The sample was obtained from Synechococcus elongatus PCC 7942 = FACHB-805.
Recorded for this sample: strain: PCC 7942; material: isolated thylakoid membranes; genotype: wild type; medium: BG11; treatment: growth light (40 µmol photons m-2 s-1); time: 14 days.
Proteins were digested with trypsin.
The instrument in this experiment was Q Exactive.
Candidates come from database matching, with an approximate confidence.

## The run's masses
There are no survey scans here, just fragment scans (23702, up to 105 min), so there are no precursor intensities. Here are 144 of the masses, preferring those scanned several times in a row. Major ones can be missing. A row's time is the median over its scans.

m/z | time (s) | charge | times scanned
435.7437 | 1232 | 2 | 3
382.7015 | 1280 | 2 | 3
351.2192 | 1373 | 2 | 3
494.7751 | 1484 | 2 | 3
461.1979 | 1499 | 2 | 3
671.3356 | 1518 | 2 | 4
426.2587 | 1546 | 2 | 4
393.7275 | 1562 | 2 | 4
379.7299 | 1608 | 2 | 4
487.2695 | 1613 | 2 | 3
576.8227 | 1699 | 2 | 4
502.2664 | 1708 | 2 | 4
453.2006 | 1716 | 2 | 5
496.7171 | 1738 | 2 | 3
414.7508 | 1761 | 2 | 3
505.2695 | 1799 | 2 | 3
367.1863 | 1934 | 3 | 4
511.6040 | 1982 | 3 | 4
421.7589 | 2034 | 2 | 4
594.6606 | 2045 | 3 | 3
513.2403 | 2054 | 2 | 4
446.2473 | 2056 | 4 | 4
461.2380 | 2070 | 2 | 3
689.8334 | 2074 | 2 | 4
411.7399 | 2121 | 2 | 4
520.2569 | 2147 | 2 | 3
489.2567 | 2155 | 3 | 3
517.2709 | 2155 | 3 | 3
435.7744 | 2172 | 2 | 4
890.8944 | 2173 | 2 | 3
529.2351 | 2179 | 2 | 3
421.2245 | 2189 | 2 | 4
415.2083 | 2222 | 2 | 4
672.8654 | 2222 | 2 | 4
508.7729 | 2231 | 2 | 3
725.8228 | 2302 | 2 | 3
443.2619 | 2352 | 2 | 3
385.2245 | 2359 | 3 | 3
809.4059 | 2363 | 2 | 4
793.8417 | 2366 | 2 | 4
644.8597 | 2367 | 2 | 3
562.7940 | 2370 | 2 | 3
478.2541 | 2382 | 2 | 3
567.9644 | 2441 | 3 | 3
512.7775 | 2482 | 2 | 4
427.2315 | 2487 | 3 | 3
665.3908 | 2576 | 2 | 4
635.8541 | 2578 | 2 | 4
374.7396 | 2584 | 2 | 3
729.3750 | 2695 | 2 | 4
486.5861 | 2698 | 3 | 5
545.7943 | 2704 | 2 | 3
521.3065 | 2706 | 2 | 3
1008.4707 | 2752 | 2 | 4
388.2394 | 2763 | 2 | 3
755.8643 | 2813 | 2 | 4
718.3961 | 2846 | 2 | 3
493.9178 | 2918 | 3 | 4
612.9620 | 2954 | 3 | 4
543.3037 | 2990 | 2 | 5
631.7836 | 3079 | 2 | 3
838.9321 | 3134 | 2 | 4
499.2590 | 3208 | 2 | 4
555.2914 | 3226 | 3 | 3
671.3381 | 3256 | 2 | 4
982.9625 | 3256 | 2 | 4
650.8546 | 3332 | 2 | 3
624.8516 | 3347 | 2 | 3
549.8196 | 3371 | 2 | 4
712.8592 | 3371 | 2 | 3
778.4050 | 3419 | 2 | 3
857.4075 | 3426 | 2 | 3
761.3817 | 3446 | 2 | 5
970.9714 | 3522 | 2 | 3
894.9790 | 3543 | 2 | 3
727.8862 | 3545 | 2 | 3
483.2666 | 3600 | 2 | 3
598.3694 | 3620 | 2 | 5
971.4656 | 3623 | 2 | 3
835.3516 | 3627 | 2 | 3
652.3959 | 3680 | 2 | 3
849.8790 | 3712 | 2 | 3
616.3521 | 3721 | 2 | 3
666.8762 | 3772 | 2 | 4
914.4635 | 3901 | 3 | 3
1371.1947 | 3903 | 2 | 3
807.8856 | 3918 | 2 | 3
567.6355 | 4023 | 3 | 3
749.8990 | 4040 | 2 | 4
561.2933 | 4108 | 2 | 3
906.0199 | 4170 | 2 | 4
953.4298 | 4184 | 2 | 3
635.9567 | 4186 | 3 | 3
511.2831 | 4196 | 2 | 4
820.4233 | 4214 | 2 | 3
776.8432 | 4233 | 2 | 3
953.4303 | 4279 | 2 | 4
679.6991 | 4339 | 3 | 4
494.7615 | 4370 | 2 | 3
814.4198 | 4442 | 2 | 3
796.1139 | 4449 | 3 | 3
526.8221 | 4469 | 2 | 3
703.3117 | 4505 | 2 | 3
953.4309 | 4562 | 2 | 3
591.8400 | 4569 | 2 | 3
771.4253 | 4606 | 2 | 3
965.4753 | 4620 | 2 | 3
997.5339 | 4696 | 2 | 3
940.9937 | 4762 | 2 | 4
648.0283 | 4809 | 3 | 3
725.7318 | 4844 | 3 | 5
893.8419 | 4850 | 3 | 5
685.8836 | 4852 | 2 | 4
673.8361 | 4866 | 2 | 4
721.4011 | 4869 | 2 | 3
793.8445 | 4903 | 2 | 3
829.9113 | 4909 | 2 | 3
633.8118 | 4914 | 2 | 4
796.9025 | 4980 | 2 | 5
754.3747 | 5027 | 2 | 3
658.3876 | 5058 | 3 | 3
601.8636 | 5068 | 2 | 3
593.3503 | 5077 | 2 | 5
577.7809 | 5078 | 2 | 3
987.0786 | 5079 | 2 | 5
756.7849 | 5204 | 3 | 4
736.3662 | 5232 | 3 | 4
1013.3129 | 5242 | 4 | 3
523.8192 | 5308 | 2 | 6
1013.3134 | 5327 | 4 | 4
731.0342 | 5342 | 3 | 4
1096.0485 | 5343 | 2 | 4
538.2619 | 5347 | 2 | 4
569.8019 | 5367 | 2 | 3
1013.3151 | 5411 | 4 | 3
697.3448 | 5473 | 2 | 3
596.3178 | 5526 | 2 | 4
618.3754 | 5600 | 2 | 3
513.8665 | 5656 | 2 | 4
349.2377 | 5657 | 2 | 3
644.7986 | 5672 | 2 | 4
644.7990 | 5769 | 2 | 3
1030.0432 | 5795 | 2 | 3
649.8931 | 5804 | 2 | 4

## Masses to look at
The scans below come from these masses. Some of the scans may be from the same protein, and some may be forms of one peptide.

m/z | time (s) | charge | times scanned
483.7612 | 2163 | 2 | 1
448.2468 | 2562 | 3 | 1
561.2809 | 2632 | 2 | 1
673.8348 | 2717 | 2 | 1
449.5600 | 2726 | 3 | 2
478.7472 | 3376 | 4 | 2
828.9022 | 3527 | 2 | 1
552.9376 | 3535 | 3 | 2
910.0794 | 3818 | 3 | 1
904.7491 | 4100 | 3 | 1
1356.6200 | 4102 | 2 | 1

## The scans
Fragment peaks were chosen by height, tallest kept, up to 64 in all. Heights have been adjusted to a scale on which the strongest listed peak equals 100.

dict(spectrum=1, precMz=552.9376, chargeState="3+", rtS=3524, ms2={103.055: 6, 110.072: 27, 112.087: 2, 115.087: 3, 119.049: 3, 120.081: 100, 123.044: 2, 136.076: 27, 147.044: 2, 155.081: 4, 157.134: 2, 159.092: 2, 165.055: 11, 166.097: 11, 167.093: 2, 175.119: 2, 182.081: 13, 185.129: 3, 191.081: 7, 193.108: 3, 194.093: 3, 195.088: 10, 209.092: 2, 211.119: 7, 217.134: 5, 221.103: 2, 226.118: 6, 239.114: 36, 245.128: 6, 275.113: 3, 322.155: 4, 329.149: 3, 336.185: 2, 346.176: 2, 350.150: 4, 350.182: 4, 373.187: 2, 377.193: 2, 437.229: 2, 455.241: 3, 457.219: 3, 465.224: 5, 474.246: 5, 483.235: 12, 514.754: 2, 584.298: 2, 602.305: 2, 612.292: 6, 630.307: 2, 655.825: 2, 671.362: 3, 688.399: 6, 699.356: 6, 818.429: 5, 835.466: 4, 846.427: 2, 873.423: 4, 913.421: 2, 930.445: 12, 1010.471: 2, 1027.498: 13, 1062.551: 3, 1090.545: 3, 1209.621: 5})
Shortlist: {"HTPFFPGYRPQFY": "99%"}
Ions assigned:
ion	m/z
F immonium	120.081
b2	239.114
Y immonium	136.076
H immonium	110.072
y1	182.081
y8	1027.498
y7	930.445
b4	483.235
a2	211.119
int PF	245.128
b5-H2O	612.292
int PQ	226.118
int PGYRPQ	699.356
b4-H2O	465.224
int PGYR	474.246
int PF-CO	217.134
int PG	155.081
y6	873.423
y2	329.149
a4	455.241
int GYR	377.193
b5	630.307
int TPF	346.176
y7-NH3	913.421
R-NH3 immonium	112.087
y8-NH3	1010.471
int PQF	373.187
b11-H2O++	655.825
b2-H2O	221.103
a5	602.305

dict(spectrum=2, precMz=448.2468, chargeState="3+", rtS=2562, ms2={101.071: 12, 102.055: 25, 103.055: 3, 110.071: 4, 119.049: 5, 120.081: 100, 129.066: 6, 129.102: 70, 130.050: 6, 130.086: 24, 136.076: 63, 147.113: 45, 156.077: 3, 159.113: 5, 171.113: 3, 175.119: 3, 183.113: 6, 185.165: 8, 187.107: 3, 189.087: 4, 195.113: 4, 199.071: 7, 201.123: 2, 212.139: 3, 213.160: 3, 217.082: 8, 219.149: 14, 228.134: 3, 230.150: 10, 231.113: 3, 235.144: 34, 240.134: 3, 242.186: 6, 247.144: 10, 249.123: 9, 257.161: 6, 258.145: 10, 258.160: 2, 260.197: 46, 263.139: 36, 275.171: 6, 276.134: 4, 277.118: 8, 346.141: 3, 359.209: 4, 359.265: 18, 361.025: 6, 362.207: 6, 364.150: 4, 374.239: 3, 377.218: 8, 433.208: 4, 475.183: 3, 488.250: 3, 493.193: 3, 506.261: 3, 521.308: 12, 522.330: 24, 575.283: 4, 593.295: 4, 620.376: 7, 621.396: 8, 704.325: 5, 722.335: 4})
Shortlist: {"TKFESEVYVLK": "99%"}
Ions assigned:
ion	m/z
F immonium	120.081
y1-H2O	129.102
Y immonium	136.076
y2	260.197
y1	147.113
int VY	263.139
int VY-CO	235.144
E immonium	102.055
y4	522.330
y1-NH3	130.086
y3	359.265
b2	230.150
int FE-CO	249.123
y5	621.396
int ES	217.082
int VL-CO	185.165
int FE	277.118
b3	377.218
int ES-H2O	199.071
int VYV	362.207
y2-H2O	242.186
b6-H2O	704.325
int FES	364.150
b5-H2O	575.283
int ES-CO	189.087
b6	722.335
b3-H2O	359.209
b5	593.295
b2-H2O	212.139
int VL	213.160
b4-H2O	488.250
b4	506.261
int FESE	493.193
int FES-H2O	346.141

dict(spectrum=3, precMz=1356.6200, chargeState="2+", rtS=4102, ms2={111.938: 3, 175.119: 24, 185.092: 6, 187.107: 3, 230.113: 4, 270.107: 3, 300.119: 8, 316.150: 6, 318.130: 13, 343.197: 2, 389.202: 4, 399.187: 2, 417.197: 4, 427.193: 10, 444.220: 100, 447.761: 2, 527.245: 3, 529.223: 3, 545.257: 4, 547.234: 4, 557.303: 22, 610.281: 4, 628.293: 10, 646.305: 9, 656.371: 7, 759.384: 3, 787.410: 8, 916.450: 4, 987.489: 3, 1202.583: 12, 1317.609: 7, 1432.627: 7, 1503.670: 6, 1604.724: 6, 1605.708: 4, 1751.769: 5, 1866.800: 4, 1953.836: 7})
Shortlist: {"TTDVTGAISDFTADDGSAAEMVIPGDR": "99%"}
Ions assigned:
ion	m/z
y4	444.220
y1	175.119
y5	557.303
b3	318.130
y12	1202.583
y4-NH3	427.193
b7-H2O	628.293
b7	646.305
b3-H2O	300.119
y7	787.410
y13	1317.609
y6	656.371
y19	1953.836
y14	1432.627
b2-H2O	185.092
y16	1604.724
y15	1503.670
int TDV	316.150
y17	1751.769
int TGA	230.113
y8	916.450
b4	417.197
y18	1866.800
a4	389.202
y9	987.489
b8	759.384
int PGD	270.107
int TGAI	343.197
b4-H2O	399.187

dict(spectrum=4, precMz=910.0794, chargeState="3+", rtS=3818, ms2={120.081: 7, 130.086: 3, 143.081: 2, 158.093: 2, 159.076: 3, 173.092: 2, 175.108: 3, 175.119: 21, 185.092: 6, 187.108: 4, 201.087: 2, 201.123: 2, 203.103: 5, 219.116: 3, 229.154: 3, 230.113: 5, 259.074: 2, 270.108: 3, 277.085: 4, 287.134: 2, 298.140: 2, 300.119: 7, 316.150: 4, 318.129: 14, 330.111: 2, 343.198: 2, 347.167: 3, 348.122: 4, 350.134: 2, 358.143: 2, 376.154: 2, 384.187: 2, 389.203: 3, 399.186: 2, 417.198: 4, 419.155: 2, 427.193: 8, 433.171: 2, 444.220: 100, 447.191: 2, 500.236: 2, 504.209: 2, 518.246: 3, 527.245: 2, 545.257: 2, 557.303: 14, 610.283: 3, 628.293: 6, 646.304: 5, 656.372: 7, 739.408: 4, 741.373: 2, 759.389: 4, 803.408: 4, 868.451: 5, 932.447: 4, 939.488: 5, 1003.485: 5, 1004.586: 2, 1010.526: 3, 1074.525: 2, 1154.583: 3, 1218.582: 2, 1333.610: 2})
Compared with scan 3, this peptide measures about 15.99 Da heavier. Recurring here: that scan's b3, b4, b7, b8, y1, y4, y5 and y6. Moved by the same mass: scan 3's y7 to 803.408, y8 to 932.447, y9 to 1003.485, y12 to 1218.582, y13 to 1333.610.
Shortlist: {"TTDVTGAISDFTADDGSAAEM[Oxidation]VIPGDR": "99%"}
Ions assigned:
ion	m/z
y4	444.220
y1	175.119
b3	318.129
y5	557.303
y4-NH3	427.193
F immonium	120.081
y6	656.372
b3-H2O	300.119
b7-H2O	628.293
b2-H2O	185.092
b7	646.304
y8-CH4SO	868.451
int TGA	230.113
b2	203.103
y9-CH4SO	939.488
y9	1003.485
y7-CH4SO	739.408
b8	759.389
int AEM[Oxidation]	348.122
y8	932.447
y7	803.408
int TDV	316.150
int EM[Oxidation]	277.085
b4	417.198
a4	389.203
int PGD	270.108
int TG	159.076
a2	175.108
y12-CH4SO	1154.583
b5	518.246
y10-CH4SO	1010.526
y3	347.167
int EM[Oxidation]-H2O	259.074
int GSAA	287.134
int TGAI	343.198
int TA	173.092
int EM[Oxidation]V-H2O	358.143
y10	1074.525
b8-H2O	741.373
int VT	201.123
int EM[Oxidation]V	376.154
int TDV-H2O	298.140
b4-H2O	399.186
int AE	201.087
b5-H2O	500.236
y12	1218.582
int AEM[Oxidation]-H2O	330.111
int AA	143.081
int AEM[Oxidation]V	447.191
y13	1333.610
y1-NH3	158.093
int SDF	350.134

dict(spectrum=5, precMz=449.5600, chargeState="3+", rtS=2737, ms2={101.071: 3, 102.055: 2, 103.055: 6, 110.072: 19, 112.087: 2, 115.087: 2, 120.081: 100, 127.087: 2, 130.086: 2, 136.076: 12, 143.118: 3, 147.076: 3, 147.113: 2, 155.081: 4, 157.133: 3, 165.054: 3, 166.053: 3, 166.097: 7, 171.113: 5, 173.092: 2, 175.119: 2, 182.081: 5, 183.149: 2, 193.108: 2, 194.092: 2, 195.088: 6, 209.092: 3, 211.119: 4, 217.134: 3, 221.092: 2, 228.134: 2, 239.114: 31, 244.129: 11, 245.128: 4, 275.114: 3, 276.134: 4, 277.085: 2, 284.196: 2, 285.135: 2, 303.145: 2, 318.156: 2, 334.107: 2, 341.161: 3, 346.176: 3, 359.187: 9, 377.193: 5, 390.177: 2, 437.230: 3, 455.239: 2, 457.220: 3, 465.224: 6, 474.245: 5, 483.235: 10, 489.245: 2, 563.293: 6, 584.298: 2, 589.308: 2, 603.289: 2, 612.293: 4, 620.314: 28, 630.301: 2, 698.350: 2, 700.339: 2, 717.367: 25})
Compared with scan 1, this peptide measures about 310.13 Da lighter. The peaks in common include that scan's b2, b4 and b5. Moved by the same mass: that scan's y6 to 563.293 (y4 here), y7 to 620.314 (y5 here), y8 to 717.367 (y6 here).
Shortlist: {"HTPFFPGYRPQ": "99%"}
Ions assigned:
ion	m/z
F immonium	120.081
b2	239.114
y5	620.314
y6	717.367
H immonium	110.072
Y immonium	136.076
y2	244.129
b4	483.235
y6++	359.187
y4	563.293
b4-H2O	465.224
int PGYR	474.245
int GYR	377.193
int PG	155.081
int PF	245.128
a2	211.119
b5-H2O	612.293
Q immonium	101.071
int PF-CO	217.134
y1	147.076
int TPF	346.176
int PG-CO	127.087
a4	455.239
R-NH3 immonium	112.087
y6-NH3	700.339
int PFFP	489.245
int GY	221.092
b5	630.301
y5-NH3	603.289
b3-H2O	318.156

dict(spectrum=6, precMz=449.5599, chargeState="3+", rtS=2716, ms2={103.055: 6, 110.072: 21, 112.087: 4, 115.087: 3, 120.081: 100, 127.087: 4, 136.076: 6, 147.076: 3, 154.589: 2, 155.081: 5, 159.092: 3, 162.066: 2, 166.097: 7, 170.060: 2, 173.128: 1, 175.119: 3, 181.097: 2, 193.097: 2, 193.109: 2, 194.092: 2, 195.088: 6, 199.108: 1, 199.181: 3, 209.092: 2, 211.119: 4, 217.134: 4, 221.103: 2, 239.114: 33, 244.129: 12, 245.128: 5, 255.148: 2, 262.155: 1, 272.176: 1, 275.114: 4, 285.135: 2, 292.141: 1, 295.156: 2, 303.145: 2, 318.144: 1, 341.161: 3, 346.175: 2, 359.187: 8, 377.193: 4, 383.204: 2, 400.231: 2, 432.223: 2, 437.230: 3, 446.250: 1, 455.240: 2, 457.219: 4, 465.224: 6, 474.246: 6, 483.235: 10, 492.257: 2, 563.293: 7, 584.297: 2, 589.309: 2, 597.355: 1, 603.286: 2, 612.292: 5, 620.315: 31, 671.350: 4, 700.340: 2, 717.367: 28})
Same precursor as scan 5 and at about the same time. The peaks in common include that scan's b2, b4, y1, y2, y4, y5, y6 and y6++.
Shortlist: {"HTPFFPGYRPQ": "99%"}
Ions assigned:
ion	m/z
F immonium	120.081
b2	239.114
y5	620.315
y6	717.367
H immonium	110.072
y2	244.129
b4	483.235
y6++	359.187
y4	563.293
Y immonium	136.076
b4-H2O	465.224
int PGYR	474.246
b5-H2O	612.292
int PF	245.128
int PG	155.081
int PF-CO	217.134
int PG-CO	127.087
a2	211.119
int GYR	377.193
R-NH3 immonium	112.087
y1	147.076
a4	455.240
int TPF	346.175
y6-NH3	700.340
y3-NH3	383.204
b2-H2O	221.103
y5-NH3	603.286
int TP-H2O	181.097
y3	400.231
int TP	199.108
int PGY	318.144

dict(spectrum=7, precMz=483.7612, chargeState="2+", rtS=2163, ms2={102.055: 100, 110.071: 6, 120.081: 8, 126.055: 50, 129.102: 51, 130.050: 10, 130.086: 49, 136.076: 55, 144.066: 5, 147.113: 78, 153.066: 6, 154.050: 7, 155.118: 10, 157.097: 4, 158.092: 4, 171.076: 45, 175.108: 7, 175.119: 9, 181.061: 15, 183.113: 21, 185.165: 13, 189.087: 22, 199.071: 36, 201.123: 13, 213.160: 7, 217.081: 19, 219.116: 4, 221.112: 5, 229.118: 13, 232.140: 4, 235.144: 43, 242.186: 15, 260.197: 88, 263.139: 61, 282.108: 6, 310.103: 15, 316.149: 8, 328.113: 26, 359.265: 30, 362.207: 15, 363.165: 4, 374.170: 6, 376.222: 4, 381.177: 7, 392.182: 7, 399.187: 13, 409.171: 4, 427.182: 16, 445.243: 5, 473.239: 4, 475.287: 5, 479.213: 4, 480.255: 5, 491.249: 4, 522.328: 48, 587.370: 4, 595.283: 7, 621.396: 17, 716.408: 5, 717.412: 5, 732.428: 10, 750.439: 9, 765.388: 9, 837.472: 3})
Compared with scan 2, the neutral mass is about 376.21 Da lighter. Shared peaks include that scan's y1, y2, y3, y4 and y5. Shifted by that mass: that scan's b5 to 217.081 (b2 here).
Shortlist: {"ESEVYVLK": "99%"}
Ions assigned:
ion	m/z
a1	102.055
y2	260.197
y1	147.113
int VY	263.139
Y immonium	136.076
y1-H2O	129.102
y1-NH3	130.086
y4	522.328
int VY-CO	235.144
b2-H2O	199.071
y3	359.265
b3-H2O	328.113
a2	189.087
b2	217.081
y5	621.396
b4-H2O	427.182
int VYV	362.207
y2-H2O	242.186
int VL-CO	185.165
int EV	229.118
int EV-CO	201.123
y6-H2O	732.428
y6	750.439
int SEV	316.149
int EVY	392.182
int VL	213.160
int EVY-H2O	374.170
int VYVL	475.287
int EVYV	491.249
int YVL	376.222
int SEVY	479.213
y7	837.472

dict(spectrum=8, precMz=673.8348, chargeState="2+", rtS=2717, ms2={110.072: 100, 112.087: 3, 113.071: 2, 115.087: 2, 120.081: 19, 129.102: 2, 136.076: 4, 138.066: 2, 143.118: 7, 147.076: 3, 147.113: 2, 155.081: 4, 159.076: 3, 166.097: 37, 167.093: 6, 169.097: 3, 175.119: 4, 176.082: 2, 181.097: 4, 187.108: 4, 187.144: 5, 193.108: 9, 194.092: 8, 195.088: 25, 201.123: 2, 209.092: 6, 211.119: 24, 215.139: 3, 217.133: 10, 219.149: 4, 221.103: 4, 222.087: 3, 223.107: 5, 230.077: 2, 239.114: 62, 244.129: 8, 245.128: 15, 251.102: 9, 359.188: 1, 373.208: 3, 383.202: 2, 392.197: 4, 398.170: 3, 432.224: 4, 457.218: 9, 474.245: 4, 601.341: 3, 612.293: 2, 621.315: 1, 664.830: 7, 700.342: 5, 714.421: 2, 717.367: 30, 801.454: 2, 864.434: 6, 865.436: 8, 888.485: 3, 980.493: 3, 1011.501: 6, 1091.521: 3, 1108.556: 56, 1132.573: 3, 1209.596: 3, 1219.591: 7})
The same neutral mass as scan 6, at another charge and at about the same time. Recurring here: scan 6's b2, y1, y2, y6 and y6++.
Shortlist: {"HTPFFPGYRPQ": "99%"}
Ions assigned:
ion	m/z
H immonium	110.072
b2	239.114
y9	1108.556
y6	717.367
a2	211.119
F immonium	120.081
int PF	245.128
int PF-CO	217.133
y2	244.129
precursor-H2O++	664.830
y7	864.434
y8	1011.501
y6-NH3	700.342
int PGYR	474.245
int PFF	392.197
b2-H2O	221.103
Y immonium	136.076
int PG	155.081
y1	147.076
y9-NH3	1091.521
y10	1209.596
R-NH3 immonium	112.087
y3-NH3	383.202
b5-H2O	612.293
y6++	359.188

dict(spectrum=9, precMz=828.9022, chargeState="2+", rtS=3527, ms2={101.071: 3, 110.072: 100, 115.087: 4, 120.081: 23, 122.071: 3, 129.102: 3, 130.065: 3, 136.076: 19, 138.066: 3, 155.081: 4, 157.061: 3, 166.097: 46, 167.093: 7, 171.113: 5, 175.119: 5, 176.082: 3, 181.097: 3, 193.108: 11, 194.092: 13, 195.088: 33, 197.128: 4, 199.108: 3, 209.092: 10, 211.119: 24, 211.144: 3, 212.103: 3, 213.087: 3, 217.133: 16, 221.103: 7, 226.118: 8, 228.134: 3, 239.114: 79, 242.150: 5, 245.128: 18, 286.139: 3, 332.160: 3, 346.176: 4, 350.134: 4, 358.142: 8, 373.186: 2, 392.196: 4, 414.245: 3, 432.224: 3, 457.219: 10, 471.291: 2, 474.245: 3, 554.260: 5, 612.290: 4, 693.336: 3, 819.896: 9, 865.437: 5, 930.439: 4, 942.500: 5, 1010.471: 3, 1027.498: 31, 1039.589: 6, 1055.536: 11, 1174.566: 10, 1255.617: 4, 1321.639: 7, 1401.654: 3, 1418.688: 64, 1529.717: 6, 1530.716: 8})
The same neutral mass as scan 1, in a different charge state and at about the same time. The peaks in common include scan 1's b2, y7 and y8.
Shortlist: {"HTPFFPGYRPQFY": "99%"}
Ions assigned:
ion	m/z
H immonium	110.072
b2	239.114
y11	1418.688
y8	1027.498
a2	211.119
F immonium	120.081
Y immonium	136.076
int PF	245.128
int PF-CO	217.133
y9	1174.566
precursor-H2O++	819.896
int PQ	226.118
y10	1321.639
b2-H2O	221.103
y4	554.260
int TP-CO	171.113
int TPF	346.176
y7	930.439
int PFF	392.196
b5-H2O	612.290
int PG	155.081
int PGYR	474.245
int TP-H2O	181.097
Q immonium	101.071
y8-NH3	1010.471
int TP	199.108
y11-NH3	1401.654
y5-NH3	693.336
int PQF	373.186

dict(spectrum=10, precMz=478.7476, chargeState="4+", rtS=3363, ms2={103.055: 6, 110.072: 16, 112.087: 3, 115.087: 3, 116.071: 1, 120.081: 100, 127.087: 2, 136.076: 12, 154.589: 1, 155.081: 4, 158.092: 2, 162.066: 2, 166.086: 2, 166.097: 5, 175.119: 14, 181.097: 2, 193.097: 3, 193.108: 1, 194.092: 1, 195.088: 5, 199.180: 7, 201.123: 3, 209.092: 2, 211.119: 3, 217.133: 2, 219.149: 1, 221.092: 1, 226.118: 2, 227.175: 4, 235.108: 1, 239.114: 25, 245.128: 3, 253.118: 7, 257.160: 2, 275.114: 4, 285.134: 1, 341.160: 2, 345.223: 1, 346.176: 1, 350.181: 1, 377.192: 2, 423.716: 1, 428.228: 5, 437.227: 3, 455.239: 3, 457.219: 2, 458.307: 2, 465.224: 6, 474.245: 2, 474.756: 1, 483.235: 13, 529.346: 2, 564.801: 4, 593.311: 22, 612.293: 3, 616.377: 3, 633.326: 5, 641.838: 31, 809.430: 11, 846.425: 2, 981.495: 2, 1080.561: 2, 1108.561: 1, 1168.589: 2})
Relative to scan 5, the neutral mass is about 565.30 Da heavier. Shared peaks include scan 5's b2 and b4. Moved by the same mass, divided by the ion's charge: that scan's y2 to 809.430 (y6 here), y6++ to 641.838 (y10++ here).
Shortlist: {"HTPFFPGYRPQFYVR": "99%"}
Ions assigned:
ion	m/z
F immonium	120.081
y10++	641.838
b2	239.114
y9++	593.311
H immonium	110.072
y1	175.119
b4	483.235
Y immonium	136.076
y6	809.430
b4-H2O	465.224
y10+++	428.228
y10-NH3++	633.326
y8++	564.801
int PG	155.081
int GY-CO	193.097
a2	211.119
b5-H2O	612.293
a4	455.239
int PF	245.128
R-NH3 immonium	112.087
y9-NH3	1168.589
y1-NH3	158.092
int PF-CO	217.133
precursor-H2O++++	474.245
int PG-CO	127.087
int PQ	226.118
int GYR	377.192
y2-NH3	257.160
int GY	221.092
int TPF	346.176
y7-NH3++	474.756

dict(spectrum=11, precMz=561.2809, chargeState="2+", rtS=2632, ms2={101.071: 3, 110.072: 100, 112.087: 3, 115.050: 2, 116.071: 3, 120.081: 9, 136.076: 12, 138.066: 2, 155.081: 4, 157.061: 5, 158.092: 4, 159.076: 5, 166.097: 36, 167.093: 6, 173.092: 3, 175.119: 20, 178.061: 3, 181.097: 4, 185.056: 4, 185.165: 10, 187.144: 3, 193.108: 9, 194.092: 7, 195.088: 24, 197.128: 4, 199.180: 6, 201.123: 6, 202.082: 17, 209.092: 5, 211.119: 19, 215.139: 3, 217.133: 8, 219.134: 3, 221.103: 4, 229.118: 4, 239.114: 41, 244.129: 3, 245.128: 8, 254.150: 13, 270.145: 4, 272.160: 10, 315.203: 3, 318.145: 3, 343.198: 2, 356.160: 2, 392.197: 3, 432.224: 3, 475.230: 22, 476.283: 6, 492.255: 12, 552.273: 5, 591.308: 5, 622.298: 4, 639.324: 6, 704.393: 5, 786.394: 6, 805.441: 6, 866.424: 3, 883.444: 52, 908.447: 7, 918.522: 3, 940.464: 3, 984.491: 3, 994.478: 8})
Against scan 8, this peptide measures about 225.11 Da lighter. Recurring here: scan 8's b2. Shifted by that mass: scan 8's y6 to 492.255 (y4 here), y7 to 639.324 (y5 here), y8 to 786.394 (y6 here), y9 to 883.444 (y7 here), y10 to 984.491 (y8 here).
Shortlist: {"HTPFFPGYR": "99%"}
Ions assigned:
ion	m/z
H immonium	110.072
y7	883.444
b2	239.114
y4-NH3	475.230
y1	175.119
a2	211.119
y4	492.255
Y immonium	136.076
F immonium	120.081
int PF	245.128
int PF-CO	217.133
y5	639.324
y6	786.394
precursor-H2O++	552.273
int PG	155.081
y1-NH3	158.092
b2-H2O	221.103
y5-NH3	622.298
y8	984.491
R-NH3 immonium	112.087
y7-NH3	866.424
int PGY	318.145
int PFF	392.197

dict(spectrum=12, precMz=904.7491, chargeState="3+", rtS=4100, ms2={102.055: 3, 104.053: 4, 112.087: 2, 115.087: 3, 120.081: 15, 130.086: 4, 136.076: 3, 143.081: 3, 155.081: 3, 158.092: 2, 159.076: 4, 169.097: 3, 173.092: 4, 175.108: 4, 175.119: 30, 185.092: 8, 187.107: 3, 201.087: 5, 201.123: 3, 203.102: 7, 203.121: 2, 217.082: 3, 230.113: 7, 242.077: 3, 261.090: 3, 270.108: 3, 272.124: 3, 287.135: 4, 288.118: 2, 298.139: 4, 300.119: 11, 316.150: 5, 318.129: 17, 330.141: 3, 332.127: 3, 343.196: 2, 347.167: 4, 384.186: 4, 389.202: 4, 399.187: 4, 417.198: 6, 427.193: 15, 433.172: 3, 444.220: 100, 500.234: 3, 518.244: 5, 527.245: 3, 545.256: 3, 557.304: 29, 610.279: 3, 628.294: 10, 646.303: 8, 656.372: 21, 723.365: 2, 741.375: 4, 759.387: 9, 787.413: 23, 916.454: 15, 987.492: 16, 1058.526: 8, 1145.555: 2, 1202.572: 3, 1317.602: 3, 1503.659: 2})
Same neutral mass as scan 3, at another charge and at about the same time. Shared peaks include that scan's y5, y6, y7, y8, y9, y12, y13 and y15.
Shortlist: {"TTDVTGAISDFTADDGSAAEMVIPGDR": "99%"}
Ions assigned:
ion	m/z
y4	444.220
y1	175.119
y5	557.304
y7	787.413
y6	656.372
b3	318.129
y9	987.492
y4-NH3	427.193
y8	916.454
F immonium	120.081
b3-H2O	300.119
b7-H2O	628.294
b8	759.387
b2-H2O	185.092
b7	646.303
y10	1058.526
int TGA	230.113
b2	203.102
b4	417.198
int AE	201.087
int TDV	316.150
b5	518.244
int TA	173.092
int GSAA	287.135
int TG	159.076
b8-H2O	741.375
a2	175.108
int TDV-H2O	298.139
y3	347.167
a4	389.202
M immonium	104.053
b4-H2O	399.187
int AA-CO	115.087
int AAE	272.124
int VT	201.123
int PGD	270.108
int EM	261.090
y12	1202.572
y13	1317.602
int PG	155.081
int AEM	332.127
b5-H2O	500.234
int TD	217.082
E immonium	102.055
int AA	143.081
y3-NH3	330.141
y1-NH3	158.092
y11	1145.555
int TGAI	343.196
y15	1503.659
R-NH3 immonium	112.087
int TAD	288.118

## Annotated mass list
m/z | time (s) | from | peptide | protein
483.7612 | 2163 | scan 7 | ESEVYVLK | tuf
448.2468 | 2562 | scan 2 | TKFESEVYVLK | tuf
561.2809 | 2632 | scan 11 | HTPFFPGYR | tuf
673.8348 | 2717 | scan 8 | HTPFFPGYRPQ | tuf
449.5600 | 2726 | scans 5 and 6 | HTPFFPGYRPQ | tuf
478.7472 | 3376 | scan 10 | HTPFFPGYRPQFYVR | tuf
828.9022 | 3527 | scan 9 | HTPFFPGYRPQFY | tuf
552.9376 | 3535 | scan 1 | HTPFFPGYRPQFY | tuf
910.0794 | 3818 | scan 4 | TTDVTGAISDFTADDGSAAEM[Oxidation]VIPGDR | tuf
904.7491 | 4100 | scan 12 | TTDVTGAISDFTADDGSAAEMVIPGDR | tuf
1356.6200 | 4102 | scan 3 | TTDVTGAISDFTADDGSAAEMVIPGDR | tuf

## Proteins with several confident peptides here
- Scans 1, 2, 3, 4, 5, 6, 7, 8, 9, 10, 11 and 12: 7 peptides of Elongation factor Tu (tuf, P33171). These scans cover residues 313-323 and 330-371 of its 409 residues.